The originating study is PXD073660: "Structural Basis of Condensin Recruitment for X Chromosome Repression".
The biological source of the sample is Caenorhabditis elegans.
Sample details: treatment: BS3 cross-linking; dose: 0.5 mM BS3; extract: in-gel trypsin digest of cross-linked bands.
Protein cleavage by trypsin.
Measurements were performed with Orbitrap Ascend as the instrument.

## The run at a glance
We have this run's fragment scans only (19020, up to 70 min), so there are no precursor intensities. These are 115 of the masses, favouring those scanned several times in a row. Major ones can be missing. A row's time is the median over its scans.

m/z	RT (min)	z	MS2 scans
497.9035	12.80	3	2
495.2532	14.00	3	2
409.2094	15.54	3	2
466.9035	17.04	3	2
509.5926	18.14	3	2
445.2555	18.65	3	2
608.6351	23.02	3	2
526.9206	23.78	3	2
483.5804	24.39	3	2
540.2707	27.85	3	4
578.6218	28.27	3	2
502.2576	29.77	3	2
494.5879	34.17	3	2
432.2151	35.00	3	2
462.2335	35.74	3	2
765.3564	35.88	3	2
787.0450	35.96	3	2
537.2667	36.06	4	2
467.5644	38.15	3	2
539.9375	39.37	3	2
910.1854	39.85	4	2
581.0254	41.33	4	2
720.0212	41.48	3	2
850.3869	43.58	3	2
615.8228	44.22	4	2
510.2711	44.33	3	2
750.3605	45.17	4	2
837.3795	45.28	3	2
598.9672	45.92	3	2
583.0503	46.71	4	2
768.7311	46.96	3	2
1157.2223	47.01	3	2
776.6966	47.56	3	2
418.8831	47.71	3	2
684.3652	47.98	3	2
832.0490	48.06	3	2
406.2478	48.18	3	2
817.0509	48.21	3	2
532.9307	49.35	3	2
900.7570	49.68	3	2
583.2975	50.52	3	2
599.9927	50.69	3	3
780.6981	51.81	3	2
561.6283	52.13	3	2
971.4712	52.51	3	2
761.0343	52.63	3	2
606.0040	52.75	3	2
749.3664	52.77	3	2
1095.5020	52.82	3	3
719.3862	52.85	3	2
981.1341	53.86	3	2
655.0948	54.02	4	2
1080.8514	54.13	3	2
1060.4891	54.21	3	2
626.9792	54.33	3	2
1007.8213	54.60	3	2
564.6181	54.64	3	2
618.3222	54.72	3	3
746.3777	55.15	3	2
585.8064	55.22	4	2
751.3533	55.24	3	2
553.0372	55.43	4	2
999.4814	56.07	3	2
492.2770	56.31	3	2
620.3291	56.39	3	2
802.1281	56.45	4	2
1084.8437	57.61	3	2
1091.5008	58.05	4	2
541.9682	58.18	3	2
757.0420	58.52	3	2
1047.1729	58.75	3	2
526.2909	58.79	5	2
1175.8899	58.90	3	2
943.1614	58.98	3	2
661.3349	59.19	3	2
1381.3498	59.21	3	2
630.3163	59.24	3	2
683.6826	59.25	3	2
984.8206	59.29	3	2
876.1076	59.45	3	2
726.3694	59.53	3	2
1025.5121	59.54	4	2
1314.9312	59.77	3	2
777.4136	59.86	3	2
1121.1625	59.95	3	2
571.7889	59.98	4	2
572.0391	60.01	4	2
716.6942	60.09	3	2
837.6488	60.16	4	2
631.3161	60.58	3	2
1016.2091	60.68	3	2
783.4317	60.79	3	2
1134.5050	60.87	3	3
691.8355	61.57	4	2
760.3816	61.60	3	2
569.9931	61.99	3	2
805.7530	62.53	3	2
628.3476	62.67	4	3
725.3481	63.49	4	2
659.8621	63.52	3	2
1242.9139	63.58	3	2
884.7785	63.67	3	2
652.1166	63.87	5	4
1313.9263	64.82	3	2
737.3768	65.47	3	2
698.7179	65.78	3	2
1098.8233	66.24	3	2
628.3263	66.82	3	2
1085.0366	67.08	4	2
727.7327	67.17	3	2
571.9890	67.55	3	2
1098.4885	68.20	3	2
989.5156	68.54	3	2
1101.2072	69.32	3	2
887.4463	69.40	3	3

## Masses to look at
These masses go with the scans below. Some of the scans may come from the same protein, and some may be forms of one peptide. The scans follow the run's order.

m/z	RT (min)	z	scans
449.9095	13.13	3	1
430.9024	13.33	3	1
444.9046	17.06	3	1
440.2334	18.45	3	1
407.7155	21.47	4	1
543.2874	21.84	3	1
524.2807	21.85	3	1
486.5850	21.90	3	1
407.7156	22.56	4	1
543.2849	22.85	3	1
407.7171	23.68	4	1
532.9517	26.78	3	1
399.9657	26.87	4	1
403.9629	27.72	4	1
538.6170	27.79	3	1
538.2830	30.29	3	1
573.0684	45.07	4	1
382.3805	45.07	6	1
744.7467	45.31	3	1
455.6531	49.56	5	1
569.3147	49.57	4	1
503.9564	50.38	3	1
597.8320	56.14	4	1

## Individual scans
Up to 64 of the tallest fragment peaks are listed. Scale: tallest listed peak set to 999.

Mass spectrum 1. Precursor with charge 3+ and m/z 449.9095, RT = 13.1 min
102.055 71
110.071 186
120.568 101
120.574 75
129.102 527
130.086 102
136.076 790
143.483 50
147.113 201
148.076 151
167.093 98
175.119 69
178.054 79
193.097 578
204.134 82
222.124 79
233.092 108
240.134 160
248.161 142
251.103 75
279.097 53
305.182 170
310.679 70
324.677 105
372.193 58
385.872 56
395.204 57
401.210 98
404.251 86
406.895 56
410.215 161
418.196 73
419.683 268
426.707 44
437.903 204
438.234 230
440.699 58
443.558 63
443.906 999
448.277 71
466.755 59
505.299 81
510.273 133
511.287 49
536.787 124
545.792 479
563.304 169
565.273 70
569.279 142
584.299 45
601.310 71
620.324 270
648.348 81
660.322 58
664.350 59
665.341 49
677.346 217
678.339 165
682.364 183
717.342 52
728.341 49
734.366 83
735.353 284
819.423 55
Plausible peptides:
* EKASLHLNNH[Carbamidomethyl]K: more likely than not
From: Zinc finger protein sdc-3 (sdc-3, P34706), if the peptide is right
Assignments: {"443.906": "p-H2O+++", "129.102": "y1-H2O", "545.792": "y9++", "147.113": "y1", "110.071": "H immonium", "682.364": "y5", "410.215": "y6++", "240.134": "b2-H2O", "569.279": "y4", "510.273": "y8++", "536.787": "y9-H2O++", "324.677": "b6-H2O++", "130.086": "y1-NH3", "120.568": "b2-H2O++", "648.348": "b6-H2O", "102.055": "a1", "601.310": "b10++", "466.755": "y7++", "406.895": "y10+++", "819.423": "y6", "511.287": "b5-H2O", "665.341": "y5-NH3"}

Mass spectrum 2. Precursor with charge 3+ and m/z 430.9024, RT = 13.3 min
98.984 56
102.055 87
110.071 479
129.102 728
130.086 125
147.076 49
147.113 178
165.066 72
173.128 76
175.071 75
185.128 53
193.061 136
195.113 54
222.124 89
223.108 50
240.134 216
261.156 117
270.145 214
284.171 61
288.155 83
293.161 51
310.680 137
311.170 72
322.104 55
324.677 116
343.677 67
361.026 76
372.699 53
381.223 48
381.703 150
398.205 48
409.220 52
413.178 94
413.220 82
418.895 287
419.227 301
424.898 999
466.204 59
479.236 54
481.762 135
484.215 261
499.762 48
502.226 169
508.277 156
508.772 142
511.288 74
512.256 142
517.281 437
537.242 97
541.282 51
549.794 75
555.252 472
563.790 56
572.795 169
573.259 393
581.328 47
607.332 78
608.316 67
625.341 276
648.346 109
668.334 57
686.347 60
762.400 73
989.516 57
Plausible peptides:
* EKASLHLNNHK: almost certain
From: Zinc finger protein sdc-3 (sdc-3, P34706)
Assignments: {"424.898": "p-H2O+++", "129.102": "y1-H2O", "110.071": "H immonium", "517.281": "y9++", "625.341": "y5", "240.134": "b2-H2O", "147.113": "y1", "572.795": "b10++", "508.277": "y9-H2O++", "381.703": "y6++", "512.256": "y4", "508.772": "y9-NH3++", "481.762": "y8++", "130.086": "y1-NH3", "324.677": "b6-H2O++", "648.346": "b6-H2O", "102.055": "a1", "511.288": "b5-H2O", "762.400": "y6", "311.170": "b3-H2O", "608.316": "y5-NH3", "284.171": "y2", "989.516": "b9-H2O", "563.790": "b10-H2O++", "479.236": "int HLNN", "409.220": "int ASLH", "381.223": "b7-H2O++", "398.205": "b4-H2O", "581.328": "y10++"}

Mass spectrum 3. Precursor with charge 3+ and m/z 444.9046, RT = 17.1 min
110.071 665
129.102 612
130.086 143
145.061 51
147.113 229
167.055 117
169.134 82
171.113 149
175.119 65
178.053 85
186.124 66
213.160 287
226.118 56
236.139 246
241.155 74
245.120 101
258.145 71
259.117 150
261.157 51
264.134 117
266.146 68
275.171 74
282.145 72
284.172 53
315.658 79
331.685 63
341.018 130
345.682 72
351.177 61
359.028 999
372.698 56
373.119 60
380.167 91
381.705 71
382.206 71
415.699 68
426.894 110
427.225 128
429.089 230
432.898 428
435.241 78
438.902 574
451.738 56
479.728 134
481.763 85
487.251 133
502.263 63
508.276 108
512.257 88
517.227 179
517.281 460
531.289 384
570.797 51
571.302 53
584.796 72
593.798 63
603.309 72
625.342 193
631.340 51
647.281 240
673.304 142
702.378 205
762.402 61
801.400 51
Plausible peptides:
* [Acetyl]-EKASLHLNNHK: about even
* EK[Acetyl]ASLHLNNHK: less likely
From: Zinc finger protein sdc-3 (sdc-3, P34706)
Assignments (top candidate): {"110.071": "H immonium", "129.102": "y1-H2O", "438.902": "p-H2O+++", "517.281": "y9++", "147.113": "y1", "625.342": "y5", "130.086": "y1-NH3", "508.276": "y9-H2O++", "512.257": "y4", "481.763": "y8++", "345.682": "b6-H2O++", "584.796": "b10-H2O++", "282.145": "b2-H2O", "381.705": "y6++", "593.798": "b10++", "762.402": "y6", "284.172": "y2", "571.302": "b5"}

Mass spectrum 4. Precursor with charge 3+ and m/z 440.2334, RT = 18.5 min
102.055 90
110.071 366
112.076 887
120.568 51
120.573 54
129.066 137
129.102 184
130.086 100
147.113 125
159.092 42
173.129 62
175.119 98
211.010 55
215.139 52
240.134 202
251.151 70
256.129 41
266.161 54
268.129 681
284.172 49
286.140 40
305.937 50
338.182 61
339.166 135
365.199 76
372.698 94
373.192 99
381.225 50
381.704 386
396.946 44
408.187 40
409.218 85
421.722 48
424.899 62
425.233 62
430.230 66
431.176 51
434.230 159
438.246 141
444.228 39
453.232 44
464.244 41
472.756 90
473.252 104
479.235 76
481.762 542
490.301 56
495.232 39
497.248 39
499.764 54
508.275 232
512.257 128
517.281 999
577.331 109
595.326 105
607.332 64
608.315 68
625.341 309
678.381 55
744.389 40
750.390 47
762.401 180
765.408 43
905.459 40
Relative to scan 2, the neutral mass is about 27.99 Da heavier. The peaks in common include that scan's y1, y2, y4, y5, y6, y6++, y8++ and y9++. Shifted by that mass, divided by the ion's charge: that scan's y10++ to 595.326.
Plausible peptides:
* EK[Formyl]ASLHLNNHK: highly likely
From: Zinc finger protein sdc-3 (sdc-3, P34706)
Assignments: {"517.281": "y9++", "268.129": "b2-H2O", "481.762": "y8++", "381.704": "y6++", "110.071": "H immonium", "625.341": "y5", "508.275": "y9-H2O++", "129.102": "y1-H2O", "762.401": "y6", "434.230": "p-H2O+++", "438.246": "y7++", "339.166": "b3-H2O", "512.257": "y4", "147.113": "y1", "595.326": "y10++", "473.252": "y8-NH3++", "130.086": "y1-NH3", "373.192": "y6-NH3++", "102.055": "a1", "472.756": "y8-H2O++", "409.218": "int ASLH", "479.235": "int HLNN", "251.151": "int LH", "608.315": "y5-NH3", "338.182": "int SLH", "266.161": "y2-H2O", "284.172": "y2", "286.140": "b2", "495.232": "y4-NH3"}

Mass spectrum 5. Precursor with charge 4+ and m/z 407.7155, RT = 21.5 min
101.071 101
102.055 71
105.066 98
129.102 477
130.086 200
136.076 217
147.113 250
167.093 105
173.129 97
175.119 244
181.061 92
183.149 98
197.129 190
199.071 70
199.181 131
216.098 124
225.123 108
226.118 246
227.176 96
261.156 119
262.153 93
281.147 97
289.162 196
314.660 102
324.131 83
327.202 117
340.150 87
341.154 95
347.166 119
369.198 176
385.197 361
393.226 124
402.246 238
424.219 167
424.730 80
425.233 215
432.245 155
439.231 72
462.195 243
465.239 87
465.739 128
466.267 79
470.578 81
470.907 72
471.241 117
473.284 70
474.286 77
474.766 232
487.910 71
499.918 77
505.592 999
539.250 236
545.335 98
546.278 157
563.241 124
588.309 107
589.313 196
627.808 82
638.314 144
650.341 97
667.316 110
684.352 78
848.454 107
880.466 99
Plausible peptides:
* LSQEH[Carbamidomethyl]KPLVDYNK: less likely
* LSQEHK[Carbamidomethyl]PLVDYNK: less likely
* [Carbamidomethyl]-LSQEHKPLVDYNK: less likely
* LSQE[Carbamidomethyl]HKPLVDYNK: less likely
From: Zinc finger protein sdc-3 (sdc-3, P34706), if the peptide is right
Assignments (top candidate): {"505.592": "y12+++", "129.102": "y1-H2O", "147.113": "y1", "539.250": "y4", "136.076": "Y immonium", "130.086": "y1-NH3", "424.219": "y3", "638.314": "y5", "261.156": "y2", "848.454": "y7", "101.071": "Q immonium", "173.129": "a2", "650.341": "y10++", "424.730": "y7++", "684.352": "b11++", "439.231": "b7++", "102.055": "E immonium"}

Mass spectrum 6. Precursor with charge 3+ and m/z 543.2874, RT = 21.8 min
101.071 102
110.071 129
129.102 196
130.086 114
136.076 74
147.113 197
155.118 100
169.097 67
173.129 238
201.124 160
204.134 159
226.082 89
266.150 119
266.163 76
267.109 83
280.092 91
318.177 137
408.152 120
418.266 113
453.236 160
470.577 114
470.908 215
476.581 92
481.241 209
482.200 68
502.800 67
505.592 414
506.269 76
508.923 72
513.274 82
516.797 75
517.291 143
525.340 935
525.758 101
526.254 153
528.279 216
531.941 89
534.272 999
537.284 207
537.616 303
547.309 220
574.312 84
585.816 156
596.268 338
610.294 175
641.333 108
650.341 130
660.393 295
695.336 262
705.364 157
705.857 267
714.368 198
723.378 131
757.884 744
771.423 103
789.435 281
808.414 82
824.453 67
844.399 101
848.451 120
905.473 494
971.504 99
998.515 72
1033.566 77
Plausible peptides: unidentified

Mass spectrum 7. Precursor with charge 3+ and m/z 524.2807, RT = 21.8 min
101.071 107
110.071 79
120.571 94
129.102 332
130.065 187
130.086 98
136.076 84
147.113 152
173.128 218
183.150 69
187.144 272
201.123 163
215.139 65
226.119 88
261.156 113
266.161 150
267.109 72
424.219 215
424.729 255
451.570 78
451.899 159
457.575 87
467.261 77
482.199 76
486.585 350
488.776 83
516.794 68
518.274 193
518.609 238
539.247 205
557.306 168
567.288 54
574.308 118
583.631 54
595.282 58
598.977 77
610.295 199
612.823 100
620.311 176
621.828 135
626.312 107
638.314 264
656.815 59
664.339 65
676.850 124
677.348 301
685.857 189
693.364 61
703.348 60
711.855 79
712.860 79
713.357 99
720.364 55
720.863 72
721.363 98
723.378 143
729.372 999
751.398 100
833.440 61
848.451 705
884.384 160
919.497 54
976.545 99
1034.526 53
Plausible peptides:
* LSQEHKPLVDYNK: almost certain
From: Zinc finger protein sdc-3 (sdc-3, P34706)
Assignments: {"729.372": "y12++", "848.451": "y7", "486.585": "y12+++", "129.102": "y1-H2O", "677.348": "y11-NH3++", "638.314": "y5", "424.729": "y7++", "518.609": "p-H2O+++ 13C", "173.128": "a2", "424.219": "y3", "539.247": "y4", "518.274": "p-H2O+++", "685.857": "y11++", "557.306": "y9++", "201.123": "b2", "147.113": "y1", "266.161": "int HK", "723.378": "b6", "621.828": "y10++", "676.850": "y11-H2O++", "574.308": "b10++", "261.156": "y2", "101.071": "Q immonium", "612.823": "y10-H2O++", "751.398": "y6", "713.357": "b12++ 13C", "976.545": "y8", "130.086": "y1-NH3", "721.363": "y12-NH3++ 13C", "457.575": "y11+++", "136.076": "Y immonium", "488.776": "y8++", "712.860": "b12++", "110.071": "H immonium", "467.261": "b8++", "482.199": "int SQEH", "720.863": "y12-NH3++", "267.109": "int EH", "516.794": "b9++", "595.282": "b5", "720.364": "y12-H2O++", "567.288": "a5"}

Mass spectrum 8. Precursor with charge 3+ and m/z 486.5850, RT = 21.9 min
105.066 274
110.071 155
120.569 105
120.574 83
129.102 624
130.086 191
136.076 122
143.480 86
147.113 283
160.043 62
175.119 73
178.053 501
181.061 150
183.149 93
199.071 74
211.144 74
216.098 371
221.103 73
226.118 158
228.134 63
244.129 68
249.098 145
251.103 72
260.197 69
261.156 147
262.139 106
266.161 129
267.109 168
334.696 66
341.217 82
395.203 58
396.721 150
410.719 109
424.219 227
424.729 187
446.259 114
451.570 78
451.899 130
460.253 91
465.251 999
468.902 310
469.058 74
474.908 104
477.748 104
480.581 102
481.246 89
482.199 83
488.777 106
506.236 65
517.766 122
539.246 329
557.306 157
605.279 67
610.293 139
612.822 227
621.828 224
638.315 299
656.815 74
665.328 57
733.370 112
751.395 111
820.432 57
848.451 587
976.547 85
Against scan 7, this peptide measures about 113.09 Da lighter. Shared peaks include scan 7's y5, y6, y7, y7++, y8, y8++, y9++ and y10++. Moved by the same mass, divided by the ion's charge: that scan's b5 to 482.199 (b4 here), b6 to 610.293 (b5 here), b8++ to 410.719 (b7++ here), b9++ to 460.253 (b8++ here), b10++ to 517.766 (b9++ here).
Plausible peptides:
* SQEHKPLVDYNK: almost certain
From: Zinc finger protein sdc-3 (sdc-3, P34706)
Assignments: {"129.102": "y1-H2O", "848.451": "y7", "216.098": "b2", "539.246": "y4", "638.315": "y5", "147.113": "y1", "612.822": "y10-H2O++", "424.219": "y3", "621.828": "y10++", "130.086": "y1-NH3", "424.729": "y7++", "267.109": "int EH", "557.306": "y9++", "110.071": "H immonium", "261.156": "y2", "249.098": "int EH-H2O", "610.293": "b5", "266.161": "int HK", "517.766": "b9++", "136.076": "Y immonium", "751.395": "y6", "410.719": "b7++", "488.777": "y8++", "480.581": "p-H2O+++", "183.149": "int PL-CO", "460.253": "b8++", "976.547": "y8", "482.199": "b4", "199.071": "b2-NH3", "211.144": "int PL", "244.129": "y2-NH3", "395.203": "int EHK", "820.432": "b7"}

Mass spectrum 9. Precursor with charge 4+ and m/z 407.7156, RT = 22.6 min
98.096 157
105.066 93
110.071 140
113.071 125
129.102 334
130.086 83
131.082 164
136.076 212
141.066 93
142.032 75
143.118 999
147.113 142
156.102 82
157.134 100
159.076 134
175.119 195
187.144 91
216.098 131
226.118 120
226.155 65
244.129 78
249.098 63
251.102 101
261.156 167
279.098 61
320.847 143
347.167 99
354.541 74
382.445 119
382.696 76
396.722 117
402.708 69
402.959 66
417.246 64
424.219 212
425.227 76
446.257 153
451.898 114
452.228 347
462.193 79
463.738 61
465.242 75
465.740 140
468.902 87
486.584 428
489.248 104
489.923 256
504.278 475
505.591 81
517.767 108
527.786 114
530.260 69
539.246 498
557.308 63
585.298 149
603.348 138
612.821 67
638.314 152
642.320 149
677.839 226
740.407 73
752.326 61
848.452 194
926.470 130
Against scan 7, this peptide measures about 57.01 Da heavier. The peaks in common include that scan's y1, y2, y3, y4, y5, y7, y9++ and y12+++.
Plausible peptides:
* [Carbamidomethyl]-LSQEHKPLVDYNK: about even
* LSQE[Carbamidomethyl]HKPLVDYNK: less likely
* LSQEH[Carbamidomethyl]KPLVDYNK: less likely
From: Zinc finger protein sdc-3 (sdc-3, P34706), if the peptide is right
Assignments (top candidate): {"143.118": "a1", "539.246": "y4", "486.584": "y12+++", "129.102": "y1-H2O", "424.219": "y3", "136.076": "Y immonium", "848.452": "y7", "261.156": "y2", "131.082": "y2++", "638.314": "y5", "147.113": "y1", "110.071": "H immonium", "130.086": "y1-NH3", "244.129": "y2-NH3", "612.821": "y10-H2O++", "557.308": "y9++"}

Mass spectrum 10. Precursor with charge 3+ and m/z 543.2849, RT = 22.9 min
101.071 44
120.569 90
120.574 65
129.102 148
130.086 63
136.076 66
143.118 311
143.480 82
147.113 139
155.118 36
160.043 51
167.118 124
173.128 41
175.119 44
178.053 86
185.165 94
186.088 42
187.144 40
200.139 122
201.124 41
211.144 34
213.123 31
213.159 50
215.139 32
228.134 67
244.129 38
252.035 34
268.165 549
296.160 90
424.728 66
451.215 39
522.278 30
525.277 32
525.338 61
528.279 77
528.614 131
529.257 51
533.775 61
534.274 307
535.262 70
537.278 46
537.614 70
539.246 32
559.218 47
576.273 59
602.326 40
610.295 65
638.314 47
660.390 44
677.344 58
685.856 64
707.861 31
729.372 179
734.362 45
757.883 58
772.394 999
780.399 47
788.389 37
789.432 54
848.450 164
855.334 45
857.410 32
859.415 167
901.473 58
Plausible peptides:
* LSQEHK[Carbamidomethyl]PLVDYNK: less likely
* [Carbamidomethyl]-LSQEHKPLVDYNK: less likely
* LSQEH[Carbamidomethyl]KPLVDYNK: less likely
* LSQE[Carbamidomethyl]HKPLVDYNK: less likely
From: Zinc finger protein sdc-3 (sdc-3, P34706), if the peptide is right
Assignments (top candidate): {"848.450": "y7", "129.102": "y1-H2O", "147.113": "y1", "537.614": "p-NH3+++", "136.076": "Y immonium", "424.728": "y7++", "130.086": "y1-NH3", "757.883": "y12++", "638.314": "y5", "780.399": "b6", "537.278": "p-H2O+++", "101.071": "Q immonium", "173.128": "a2", "201.124": "b2", "244.129": "y2-NH3", "539.246": "y4"}

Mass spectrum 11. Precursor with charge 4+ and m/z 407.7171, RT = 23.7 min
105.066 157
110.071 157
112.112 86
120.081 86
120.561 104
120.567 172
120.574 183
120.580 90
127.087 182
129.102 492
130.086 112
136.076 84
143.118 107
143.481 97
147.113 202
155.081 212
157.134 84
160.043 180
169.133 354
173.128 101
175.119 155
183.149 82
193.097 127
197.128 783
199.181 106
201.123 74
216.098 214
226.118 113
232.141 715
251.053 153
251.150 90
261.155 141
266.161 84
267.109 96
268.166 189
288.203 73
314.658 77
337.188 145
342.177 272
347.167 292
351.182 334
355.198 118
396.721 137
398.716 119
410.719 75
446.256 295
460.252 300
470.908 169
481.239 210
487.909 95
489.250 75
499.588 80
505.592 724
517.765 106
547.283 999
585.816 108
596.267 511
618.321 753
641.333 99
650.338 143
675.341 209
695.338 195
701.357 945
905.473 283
Plausible peptides:
* LSQEHKPLVD[Carbamidomethyl]YNK: about even
From: Zinc finger protein sdc-3 (sdc-3, P34706), if the peptide is right
Assignments: {"505.592": "y12+++", "596.267": "y4", "129.102": "y1-H2O", "905.473": "y7", "675.341": "b11-H2O++", "147.113": "y1", "695.338": "y5", "110.071": "H immonium", "650.338": "y10++", "261.155": "y2", "130.086": "y1-NH3", "585.816": "y9++", "173.128": "a2", "641.333": "y10-H2O++", "136.076": "Y immonium", "410.719": "b7++", "201.123": "b2"}

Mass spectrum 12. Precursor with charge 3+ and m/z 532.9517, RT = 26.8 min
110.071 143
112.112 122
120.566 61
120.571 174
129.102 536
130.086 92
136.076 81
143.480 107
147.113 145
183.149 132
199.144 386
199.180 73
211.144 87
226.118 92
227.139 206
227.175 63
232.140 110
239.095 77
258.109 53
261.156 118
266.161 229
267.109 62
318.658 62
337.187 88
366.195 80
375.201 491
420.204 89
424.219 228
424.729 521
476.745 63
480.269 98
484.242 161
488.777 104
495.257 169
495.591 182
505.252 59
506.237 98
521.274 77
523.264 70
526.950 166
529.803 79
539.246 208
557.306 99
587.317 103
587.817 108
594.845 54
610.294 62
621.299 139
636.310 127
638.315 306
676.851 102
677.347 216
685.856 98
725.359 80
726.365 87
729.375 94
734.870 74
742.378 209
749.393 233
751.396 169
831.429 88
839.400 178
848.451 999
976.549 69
Compared with scan 7, the neutral mass is about 26.01 Da heavier. The peaks in common include scan 7's y6, y7, y7++, y8, y8++, y9++, y11++ and y12++. Shifted by that mass, divided by the ion's charge: scan 7's b2 to 227.139, b5 to 621.299, b6 to 749.393, b8++ to 480.269, b9++ to 529.803.
Plausible peptides:
* [Delta:H(2)C(2)]-LSQEHKPLVDYNK: more likely than not
From: Zinc finger protein sdc-3 (sdc-3, P34706), if the peptide is right
Assignments: {"848.451": "y7", "129.102": "y1-H2O", "424.729": "y7++", "375.201": "b6++", "199.144": "a2", "638.315": "y5", "749.393": "b6", "266.161": "int HK", "424.219": "y3", "677.347": "y11-NH3++", "539.246": "y4", "227.139": "b2", "751.396": "y6", "526.950": "p-H2O+++", "484.242": "b4", "147.113": "y1", "110.071": "H immonium", "621.299": "b5", "183.149": "int PL-CO", "112.112": "a1", "261.156": "y2", "587.817": "b10++ 13C", "488.777": "y8++", "587.317": "b10++", "676.851": "y11-H2O++", "557.306": "y9++", "685.856": "y11++", "480.269": "b8++", "729.375": "y12++", "130.086": "y1-NH3", "337.187": "b3-H2O", "831.429": "y7-NH3", "211.144": "int PL", "136.076": "Y immonium", "366.195": "b6-H2O++", "529.803": "b9++", "523.264": "int QEHK", "976.549": "y8", "267.109": "int EH", "258.109": "int QE"}

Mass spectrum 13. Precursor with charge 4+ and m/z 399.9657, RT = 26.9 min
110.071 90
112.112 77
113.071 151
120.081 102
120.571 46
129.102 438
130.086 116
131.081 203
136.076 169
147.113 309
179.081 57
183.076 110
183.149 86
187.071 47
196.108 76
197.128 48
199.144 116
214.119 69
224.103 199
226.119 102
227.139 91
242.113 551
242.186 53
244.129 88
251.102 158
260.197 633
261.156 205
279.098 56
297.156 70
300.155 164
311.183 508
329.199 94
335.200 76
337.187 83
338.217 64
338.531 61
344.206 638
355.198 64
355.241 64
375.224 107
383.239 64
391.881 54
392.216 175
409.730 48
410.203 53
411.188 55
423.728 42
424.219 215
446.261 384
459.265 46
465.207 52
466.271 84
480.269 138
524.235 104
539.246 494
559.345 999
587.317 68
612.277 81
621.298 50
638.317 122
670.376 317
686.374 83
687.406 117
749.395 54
Relative to scan 7, the neutral mass is about 26.01 Da heavier. The peaks in common include that scan's y1, y2, y3, y4 and y5. Moved by the same mass, divided by the ion's charge: that scan's b2 to 227.139, b5 to 621.298, b6 to 749.395, b8++ to 480.269, b10++ to 587.317.
Plausible peptides:
* [Delta:H(2)C(2)]-LSQEHKPLVDYNK: highly likely
From: Zinc finger protein sdc-3 (sdc-3, P34706)
Assignments: {"539.246": "y4", "129.102": "y1-H2O", "147.113": "y1", "424.219": "y3", "261.156": "y2", "131.081": "y2++", "136.076": "Y immonium", "480.269": "b8++", "638.317": "y5", "130.086": "y1-NH3", "199.144": "a2", "227.139": "b2", "110.071": "H immonium", "244.129": "y2-NH3", "337.187": "b3-H2O", "112.112": "a1", "587.317": "b10++", "355.198": "b3", "749.395": "b6", "391.881": "b10+++", "621.298": "b5", "423.728": "b7++"}

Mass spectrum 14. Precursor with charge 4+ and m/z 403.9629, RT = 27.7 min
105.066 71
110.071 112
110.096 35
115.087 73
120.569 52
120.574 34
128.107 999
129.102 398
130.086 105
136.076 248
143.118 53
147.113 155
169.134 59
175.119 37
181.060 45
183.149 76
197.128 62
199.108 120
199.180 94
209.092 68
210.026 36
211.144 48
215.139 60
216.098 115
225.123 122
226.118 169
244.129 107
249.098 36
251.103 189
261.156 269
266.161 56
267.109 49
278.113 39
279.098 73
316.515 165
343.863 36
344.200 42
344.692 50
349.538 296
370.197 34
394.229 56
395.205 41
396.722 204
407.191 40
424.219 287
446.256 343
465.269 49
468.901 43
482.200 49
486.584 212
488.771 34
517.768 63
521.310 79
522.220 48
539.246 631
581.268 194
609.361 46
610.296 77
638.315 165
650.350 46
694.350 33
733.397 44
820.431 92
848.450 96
Compared with scan 7, the neutral mass is about 42.00 Da heavier. Recurring here: scan 7's y1, y2, y3, y4, y5, y7, y8++ and y12+++.
Plausible peptides:
* [Acetyl]-LSQEHKPLVDYNK: highly likely
From: Zinc finger protein sdc-3 (sdc-3, P34706)
Assignments: {"128.107": "a1", "539.246": "y4", "129.102": "y1-H2O", "424.219": "y3", "261.156": "y2", "136.076": "Y immonium", "486.584": "y12+++", "251.103": "int DY-CO", "638.315": "y5", "147.113": "y1", "225.123": "b2-H2O", "216.098": "int SQ", "110.071": "H immonium", "244.129": "y2-NH3", "130.086": "y1-NH3", "848.450": "y7", "183.149": "int PL-CO", "279.098": "int DY", "215.139": "a2", "266.161": "int HK", "482.200": "int SQEH", "267.109": "int EH", "522.220": "y4-NH3", "211.144": "int PL", "395.205": "int EHK", "407.191": "y3-NH3", "278.113": "int YN", "249.098": "int EH-H2O", "488.771": "y8++"}

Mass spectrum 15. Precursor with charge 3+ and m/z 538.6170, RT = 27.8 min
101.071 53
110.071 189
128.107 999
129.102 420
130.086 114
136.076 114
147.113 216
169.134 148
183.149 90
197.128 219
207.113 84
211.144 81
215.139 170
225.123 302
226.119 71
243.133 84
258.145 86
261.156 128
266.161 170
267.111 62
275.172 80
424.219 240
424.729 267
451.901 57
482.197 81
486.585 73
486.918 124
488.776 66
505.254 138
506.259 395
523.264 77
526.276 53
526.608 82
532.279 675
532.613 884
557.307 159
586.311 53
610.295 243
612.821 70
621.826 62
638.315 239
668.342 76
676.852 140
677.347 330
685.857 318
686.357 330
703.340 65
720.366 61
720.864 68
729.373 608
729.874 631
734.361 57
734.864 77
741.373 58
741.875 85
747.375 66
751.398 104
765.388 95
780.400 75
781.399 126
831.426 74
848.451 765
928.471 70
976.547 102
Against scan 7, this peptide measures about 43.01 Da heavier. Shared peaks include that scan's y7++, y8, y8++, y9++, y10++, y11++, y12++ and y12+++. Moved by the same mass, divided by the ion's charge: that scan's b12++ to 734.361.
Plausible peptides:
* [Carbamyl]-LSQEHKPLVDYNK: highly likely
From: Zinc finger protein sdc-3 (sdc-3, P34706)
Assignments: {"532.613": "p-H2O+++", "848.451": "y7", "729.874": "y12++ 13C", "729.373": "y12++", "129.102": "a1", "677.347": "b11++", "686.357": "y11++ 13C", "685.857": "y11++", "424.729": "y7++", "424.219": "y3", "638.315": "y5", "147.113": "y1", "110.071": "H immonium", "266.161": "int HK", "557.307": "y9++", "676.852": "y11-H2O++", "261.156": "y2", "486.918": "y12+++ 13C", "136.076": "Y immonium", "130.086": "y1-NH3", "751.398": "y6", "976.547": "y8", "183.149": "int PL-CO", "211.144": "int PL", "482.197": "int SQEH", "734.864": "b12++ 13C", "523.264": "int QEHK", "668.342": "b11-H2O++", "831.426": "y7-NH3", "486.585": "y12+++", "226.119": "b2-H2O", "612.821": "y10-H2O++", "720.864": "y12-NH3++", "488.776": "y8++", "621.826": "y10++", "267.111": "int EH", "720.366": "y12-H2O++", "734.361": "b12++", "101.071": "Q immonium"}

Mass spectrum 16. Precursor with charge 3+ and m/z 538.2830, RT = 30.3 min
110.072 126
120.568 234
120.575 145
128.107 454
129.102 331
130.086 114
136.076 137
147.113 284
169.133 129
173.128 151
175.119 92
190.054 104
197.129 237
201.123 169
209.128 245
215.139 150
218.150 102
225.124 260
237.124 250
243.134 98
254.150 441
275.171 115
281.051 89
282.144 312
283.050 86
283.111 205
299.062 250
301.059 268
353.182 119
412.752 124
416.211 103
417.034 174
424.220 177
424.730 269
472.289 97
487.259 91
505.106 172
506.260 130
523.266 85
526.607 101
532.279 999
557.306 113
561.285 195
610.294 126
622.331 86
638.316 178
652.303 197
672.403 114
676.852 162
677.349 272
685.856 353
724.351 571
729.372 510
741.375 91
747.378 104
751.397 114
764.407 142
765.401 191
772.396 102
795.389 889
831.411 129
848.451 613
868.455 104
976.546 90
Same neutral mass as scan 14, at another charge, but 3 min later. Shared peaks include that scan's y1, y3, y5 and y7.
Plausible peptides:
* [Acetyl]-LSQEHKPLVDYNK: highly likely
From: Zinc finger protein sdc-3 (sdc-3, P34706)
Assignments: {"532.279": "p-H2O+++", "848.451": "y7", "729.372": "y12++", "128.107": "a1", "685.856": "y11++", "129.102": "y1-H2O", "147.113": "y1", "677.349": "y11-NH3++", "424.730": "y7++", "225.124": "b2-H2O", "638.316": "y5", "424.220": "y3", "676.852": "b11++", "215.139": "a2", "136.076": "Y immonium", "110.072": "H immonium", "353.182": "b3-H2O", "751.397": "y6", "130.086": "y1-NH3", "557.306": "y9++", "747.378": "b6-H2O", "243.134": "b2", "976.546": "y8", "523.266": "int QEHK"}

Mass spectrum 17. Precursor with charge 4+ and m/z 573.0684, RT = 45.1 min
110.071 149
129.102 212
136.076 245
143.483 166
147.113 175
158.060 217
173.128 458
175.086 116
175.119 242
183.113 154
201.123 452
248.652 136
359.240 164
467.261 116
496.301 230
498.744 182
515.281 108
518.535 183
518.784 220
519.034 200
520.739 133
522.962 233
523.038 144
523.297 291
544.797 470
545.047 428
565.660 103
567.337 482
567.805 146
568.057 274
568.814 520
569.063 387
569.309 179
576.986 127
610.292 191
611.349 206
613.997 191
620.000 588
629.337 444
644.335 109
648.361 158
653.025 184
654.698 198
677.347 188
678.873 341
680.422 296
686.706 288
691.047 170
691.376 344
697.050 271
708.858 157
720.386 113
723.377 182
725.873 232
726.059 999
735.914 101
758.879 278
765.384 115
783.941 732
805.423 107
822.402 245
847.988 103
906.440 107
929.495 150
Relative to scan 7, the neutral mass is about 718.42 Da heavier. Recurring here: that scan's b2, b6 and b8++. Moved by the same mass, divided by the ion's charge: scan 7's y7++ to 783.941 (y13++ here), y8++ to 847.988 (y14++ here), y11+++ to 697.050 (y17+++ here), y12+++ to 726.059 (y18+++ here).
Plausible peptides:
* LSQEHKPLVDYNK[Carbamidomethyl]LAHALR: about even
* LSQEHKPLVD[Carbamidomethyl]YNKLAHALR: less likely
From: Zinc finger protein sdc-3 (sdc-3, P34706), if the peptide is right
Assignments (top candidate): {"726.059": "y18+++", "783.941": "y13++", "568.814": "p-NH3++++", "567.337": "y5", "544.797": "y18++++", "173.128": "a2", "201.123": "b2", "629.337": "y10++", "545.047": "y18++++ 13C", "569.063": "p-NH3++++ 13C", "678.873": "y11++", "680.422": "y6", "523.297": "y13+++ 13C", "697.050": "y17+++", "136.076": "Y immonium", "175.119": "y1", "522.962": "y13+++", "496.301": "y4", "611.349": "y15+++", "723.377": "b6", "569.309": "p-NH3++++ 13C2", "359.240": "y3", "183.113": "b2-H2O", "110.071": "H immonium", "523.038": "y17++++", "248.652": "y4++", "467.261": "b8++", "644.335": "b16+++", "805.423": "b13++", "565.660": "y14+++", "847.988": "y14++"}

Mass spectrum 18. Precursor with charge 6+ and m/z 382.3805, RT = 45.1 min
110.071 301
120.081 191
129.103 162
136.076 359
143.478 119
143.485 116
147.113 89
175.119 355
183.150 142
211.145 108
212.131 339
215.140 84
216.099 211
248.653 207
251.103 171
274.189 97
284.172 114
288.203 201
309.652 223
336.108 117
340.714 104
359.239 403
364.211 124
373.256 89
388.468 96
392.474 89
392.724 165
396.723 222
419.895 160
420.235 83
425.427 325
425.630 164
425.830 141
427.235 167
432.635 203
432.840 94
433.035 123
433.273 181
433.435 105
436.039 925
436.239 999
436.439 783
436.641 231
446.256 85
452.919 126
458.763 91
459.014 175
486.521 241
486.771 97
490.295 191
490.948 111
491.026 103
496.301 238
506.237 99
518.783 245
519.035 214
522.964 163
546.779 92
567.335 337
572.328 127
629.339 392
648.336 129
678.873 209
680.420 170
Plausible peptides:
* LSQEHKPLVDYNK[Carbamidomethyl]LAHALR: highly likely
From: Zinc finger protein sdc-3 (sdc-3, P34706)
Assignments: {"359.239": "y3", "629.339": "y10++", "136.076": "Y immonium", "175.119": "y1", "567.335": "y5", "110.071": "H immonium", "496.301": "y4", "678.873": "y11++", "248.653": "y4++", "288.203": "y2", "490.295": "y8++", "433.273": "y7++", "680.420": "y6", "522.964": "y13+++", "419.895": "y10+++", "452.919": "y11+++", "284.172": "y5++", "340.714": "y6++"}

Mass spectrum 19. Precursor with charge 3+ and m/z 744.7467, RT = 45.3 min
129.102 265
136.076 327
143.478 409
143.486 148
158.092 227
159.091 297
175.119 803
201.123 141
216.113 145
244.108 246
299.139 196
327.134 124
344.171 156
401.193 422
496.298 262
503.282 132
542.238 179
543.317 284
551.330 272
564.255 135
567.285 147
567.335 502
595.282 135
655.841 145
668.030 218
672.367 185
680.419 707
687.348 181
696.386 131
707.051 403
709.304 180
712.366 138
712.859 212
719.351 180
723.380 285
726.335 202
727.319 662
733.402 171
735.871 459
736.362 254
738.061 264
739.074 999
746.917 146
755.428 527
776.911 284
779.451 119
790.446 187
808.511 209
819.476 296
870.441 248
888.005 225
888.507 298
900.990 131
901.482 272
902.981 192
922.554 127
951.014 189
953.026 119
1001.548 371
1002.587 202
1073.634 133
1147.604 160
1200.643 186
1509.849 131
Against scan 18, the neutral mass is about 57.02 Da lighter. Shared peaks include that scan's y1, y4, y5 and y6.
Plausible peptides:
* LSQEHKPLVDYNKLAHALR: almost certain
From: Zinc finger protein sdc-3 (sdc-3, P34706)
Assignments: {"739.074": "p-NH3+++", "175.119": "y1", "680.419": "y6", "755.428": "y13++", "567.335": "y5", "707.051": "y18+++", "136.076": "Y immonium", "888.507": "y15++ 13C", "819.476": "y14++", "723.380": "b6", "776.911": "b13++", "543.317": "y9++", "496.298": "y4", "158.092": "y1-NH3", "888.005": "y15++", "712.859": "b12++", "808.511": "y7", "1200.643": "y10", "1147.604": "b10", "567.285": "a5", "746.917": "y13-NH3++", "655.841": "b11++", "201.123": "b2", "595.282": "b5", "1509.849": "y13", "922.554": "y8"}

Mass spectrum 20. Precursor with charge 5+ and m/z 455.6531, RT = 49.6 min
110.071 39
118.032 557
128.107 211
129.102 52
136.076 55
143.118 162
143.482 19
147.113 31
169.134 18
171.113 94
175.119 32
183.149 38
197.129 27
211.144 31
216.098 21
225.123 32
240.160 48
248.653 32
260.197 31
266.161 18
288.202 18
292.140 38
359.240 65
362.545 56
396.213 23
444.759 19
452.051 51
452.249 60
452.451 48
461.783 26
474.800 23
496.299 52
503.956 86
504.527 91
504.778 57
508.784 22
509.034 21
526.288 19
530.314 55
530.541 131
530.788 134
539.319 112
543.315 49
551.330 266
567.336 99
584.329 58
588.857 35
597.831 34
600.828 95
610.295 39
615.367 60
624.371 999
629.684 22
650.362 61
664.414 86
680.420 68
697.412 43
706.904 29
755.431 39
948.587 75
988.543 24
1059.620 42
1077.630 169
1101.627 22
Against scan 18, the neutral mass is about 15.01 Da lighter. The peaks in common include that scan's y1, y2, y3, y4, y4++, y5 and y6.
Plausible peptides:
* [Acetyl]-LSQEHKPLVDYNKLAHALR: highly likely
From: Zinc finger protein sdc-3 (sdc-3, P34706)
Assignments: {"128.107": "a1", "567.336": "y5", "600.828": "y10++", "503.956": "y13+++", "680.420": "y6", "359.240": "y3", "650.362": "y11++", "452.249": "p-NH3^5", "362.545": "y9+++", "136.076": "Y immonium", "496.299": "y4", "452.051": "p-H2O^5", "543.315": "y9++", "452.451": "p-NH3^5 13C", "755.431": "y13++", "110.071": "H immonium", "225.123": "b2-H2O", "248.653": "y4++", "175.119": "y1", "706.904": "y12++", "461.783": "y8++", "288.202": "y2"}

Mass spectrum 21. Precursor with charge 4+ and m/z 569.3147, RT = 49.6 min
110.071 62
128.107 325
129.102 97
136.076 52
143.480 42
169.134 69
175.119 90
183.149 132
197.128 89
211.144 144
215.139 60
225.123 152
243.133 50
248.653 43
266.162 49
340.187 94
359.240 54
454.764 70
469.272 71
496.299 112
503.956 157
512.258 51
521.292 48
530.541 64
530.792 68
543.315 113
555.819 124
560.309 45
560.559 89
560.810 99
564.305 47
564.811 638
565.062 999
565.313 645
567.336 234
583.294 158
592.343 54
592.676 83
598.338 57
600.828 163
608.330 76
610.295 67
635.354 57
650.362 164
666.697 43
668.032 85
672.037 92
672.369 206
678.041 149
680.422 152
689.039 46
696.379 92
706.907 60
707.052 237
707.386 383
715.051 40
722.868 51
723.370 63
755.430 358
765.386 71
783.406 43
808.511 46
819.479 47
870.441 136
The same neutral mass as scan 20, in a different charge state and at about the same time. The peaks in common include that scan's y5, y6, y9++, y10++, y11++, y12++, y13++ and y13+++.
Plausible peptides:
* [Acetyl]-LSQEHKPLVDYNKLAHALR: more likely than not
From: Zinc finger protein sdc-3 (sdc-3, P34706), if the peptide is right
Assignments: {"565.062": "p-NH3++++", "565.313": "p-NH3++++ 13C", "564.811": "p-H2O++++", "707.386": "y18+++ 13C", "755.430": "y13++", "128.107": "a1", "707.052": "y18+++", "567.336": "y5", "650.362": "y11++", "600.828": "y10++", "503.956": "y13+++", "225.123": "b2-H2O", "680.422": "y6", "678.041": "y17+++", "211.144": "int PL", "183.149": "int PL-CO", "543.315": "y9++", "496.299": "y4", "175.119": "y1", "592.676": "y15+++ 13C", "765.386": "b6", "530.792": "y18++++ 13C", "530.541": "y18++++", "110.071": "H immonium", "215.139": "a2", "706.907": "y12++", "635.354": "y16+++", "592.343": "y15+++", "359.240": "y3", "136.076": "Y immonium", "243.133": "b2", "266.162": "int HK", "819.479": "y14++", "808.511": "y7", "248.653": "y4++"}

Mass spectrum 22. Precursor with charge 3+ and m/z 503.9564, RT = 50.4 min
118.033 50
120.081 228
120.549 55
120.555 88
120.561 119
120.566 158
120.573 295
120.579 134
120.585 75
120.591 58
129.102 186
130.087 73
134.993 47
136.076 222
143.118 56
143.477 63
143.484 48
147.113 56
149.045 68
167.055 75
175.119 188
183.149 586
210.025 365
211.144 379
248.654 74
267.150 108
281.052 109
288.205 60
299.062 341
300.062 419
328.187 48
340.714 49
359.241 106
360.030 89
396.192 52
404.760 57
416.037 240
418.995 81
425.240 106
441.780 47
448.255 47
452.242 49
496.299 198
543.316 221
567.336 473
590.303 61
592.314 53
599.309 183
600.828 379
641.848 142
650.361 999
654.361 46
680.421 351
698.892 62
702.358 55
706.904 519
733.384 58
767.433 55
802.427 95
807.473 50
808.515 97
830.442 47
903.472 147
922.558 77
Compared with scan 19, this peptide measures about 722.37 Da lighter. The peaks in common include scan 19's y1, y4, y5, y6, y7, y8 and y9++. Shifted by that mass: scan 19's b10 to 425.240 (b4 here).
Plausible peptides:
* PLVDYNKLAHALR: almost certain
From: Zinc finger protein sdc-3 (sdc-3, P34706)
Assignments: {"650.361": "y11++", "183.149": "a2", "706.904": "y12++", "567.336": "y5", "600.828": "y10++", "211.144": "b2", "680.421": "y6", "136.076": "Y immonium", "543.316": "y9++", "496.299": "y4", "175.119": "y1", "641.848": "y11-NH3++", "425.240": "b4", "359.241": "y3", "808.515": "y7", "922.558": "y8", "248.654": "y4++", "288.205": "y2", "404.760": "y7++", "592.314": "y10-NH3++", "340.714": "y6++", "328.187": "int LVD", "830.442": "b7"}

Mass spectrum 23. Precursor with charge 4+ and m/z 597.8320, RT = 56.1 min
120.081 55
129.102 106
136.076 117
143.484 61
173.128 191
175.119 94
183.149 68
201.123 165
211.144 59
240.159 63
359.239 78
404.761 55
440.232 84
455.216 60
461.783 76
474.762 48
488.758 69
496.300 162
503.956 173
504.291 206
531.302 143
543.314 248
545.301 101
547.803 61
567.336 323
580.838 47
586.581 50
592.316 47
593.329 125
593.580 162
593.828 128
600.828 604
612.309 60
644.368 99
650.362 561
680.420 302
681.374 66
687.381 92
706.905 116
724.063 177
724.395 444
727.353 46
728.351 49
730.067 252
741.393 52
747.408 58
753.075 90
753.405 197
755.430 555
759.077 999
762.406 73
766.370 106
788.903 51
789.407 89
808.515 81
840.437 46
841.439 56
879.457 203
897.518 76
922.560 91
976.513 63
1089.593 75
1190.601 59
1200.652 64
Against scan 18, this peptide measures about 99.06 Da heavier. The peaks in common include that scan's y1, y3, y4, y5 and y6.
Plausible peptides:
* KLSQEHK[Formyl]PLVDYNKLAHALR: about even
* KLS[Formyl]QEHKPLVDYNKLAHALR: less likely
* K[Formyl]LSQEHKPLVDYNKLAHALR: less likely
From: Zinc finger protein sdc-3 (sdc-3, P34706)
Assignments (top candidate): {"600.828": "y10++", "650.362": "y11++", "755.430": "y13++", "567.336": "y5", "680.420": "y6", "543.314": "y9++", "504.291": "int HK[Formyl]PL", "173.128": "int LS-CO", "503.956": "y13+++", "201.123": "int LS", "593.580": "p-NH3++++", "496.300": "y4", "593.828": "p-NH3++++ 13C", "593.329": "p-H2O++++", "136.076": "Y immonium", "706.905": "y12++", "545.301": "b9++", "175.119": "y1", "922.560": "y8", "808.515": "y7", "359.239": "y3", "461.783": "y8++", "183.149": "int PL-CO", "1200.652": "y10", "976.513": "b8", "211.144": "int PL", "404.761": "y7++", "592.316": "y10-NH3++"}

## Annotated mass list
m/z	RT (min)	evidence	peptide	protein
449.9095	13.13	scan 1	EKASLHLNNH[Carbamidomethyl]K (uncertain)	sdc-3, if the peptide is right
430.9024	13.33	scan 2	EKASLHLNNHK	sdc-3
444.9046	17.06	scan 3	[Acetyl]-EKASLHLNNHK (site uncertain)	sdc-3
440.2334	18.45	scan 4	EK[Formyl]ASLHLNNHK	sdc-3
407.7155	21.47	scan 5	LSQEH[Carbamidomethyl]KPLVDYNK (only a guess)	sdc-3, if the peptide is right
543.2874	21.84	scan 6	unknown	-
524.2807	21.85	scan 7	LSQEHKPLVDYNK	sdc-3
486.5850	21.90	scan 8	SQEHKPLVDYNK	sdc-3
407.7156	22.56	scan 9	[Carbamidomethyl]-LSQEHKPLVDYNK (uncertain)	sdc-3, if the peptide is right
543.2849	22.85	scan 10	LSQEHK[Carbamidomethyl]PLVDYNK (only a guess)	sdc-3, if the peptide is right
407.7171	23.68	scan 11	LSQEHKPLVD[Carbamidomethyl]YNK (only a guess)	sdc-3, if the peptide is right
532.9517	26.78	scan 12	[Delta:H(2)C(2)]-LSQEHKPLVDYNK (uncertain)	sdc-3, if the peptide is right
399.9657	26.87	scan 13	[Delta:H(2)C(2)]-LSQEHKPLVDYNK	sdc-3
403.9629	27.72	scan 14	[Acetyl]-LSQEHKPLVDYNK	sdc-3
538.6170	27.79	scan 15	[Carbamyl]-LSQEHKPLVDYNK	sdc-3
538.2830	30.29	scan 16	[Acetyl]-LSQEHKPLVDYNK	sdc-3
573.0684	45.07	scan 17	LSQEHKPLVDYNK[Carbamidomethyl]LAHALR (uncertain)	sdc-3, if the peptide is right
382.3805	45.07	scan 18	LSQEHKPLVDYNK[Carbamidomethyl]LAHALR	sdc-3
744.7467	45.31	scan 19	LSQEHKPLVDYNKLAHALR	sdc-3
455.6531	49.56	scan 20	[Acetyl]-LSQEHKPLVDYNKLAHALR	sdc-3
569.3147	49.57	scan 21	[Acetyl]-LSQEHKPLVDYNKLAHALR (uncertain)	sdc-3, if the peptide is right
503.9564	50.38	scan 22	PLVDYNKLAHALR	sdc-3
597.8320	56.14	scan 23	KLSQEHK[Formyl]PLVDYNKLAHALR (site uncertain)	sdc-3

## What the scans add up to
- Scans 2, 3, 4, 7, 8, 13, 14, 15, 16, 18, 19, 20, 22 and 23: 6 peptides of Zinc finger protein sdc-3 (sdc-3, P34706). These scans cover residues 1879-1909 of its 2150 residues. Scans 1, 5, 9, 10, 11, 12, 17 and 21 may belong here too.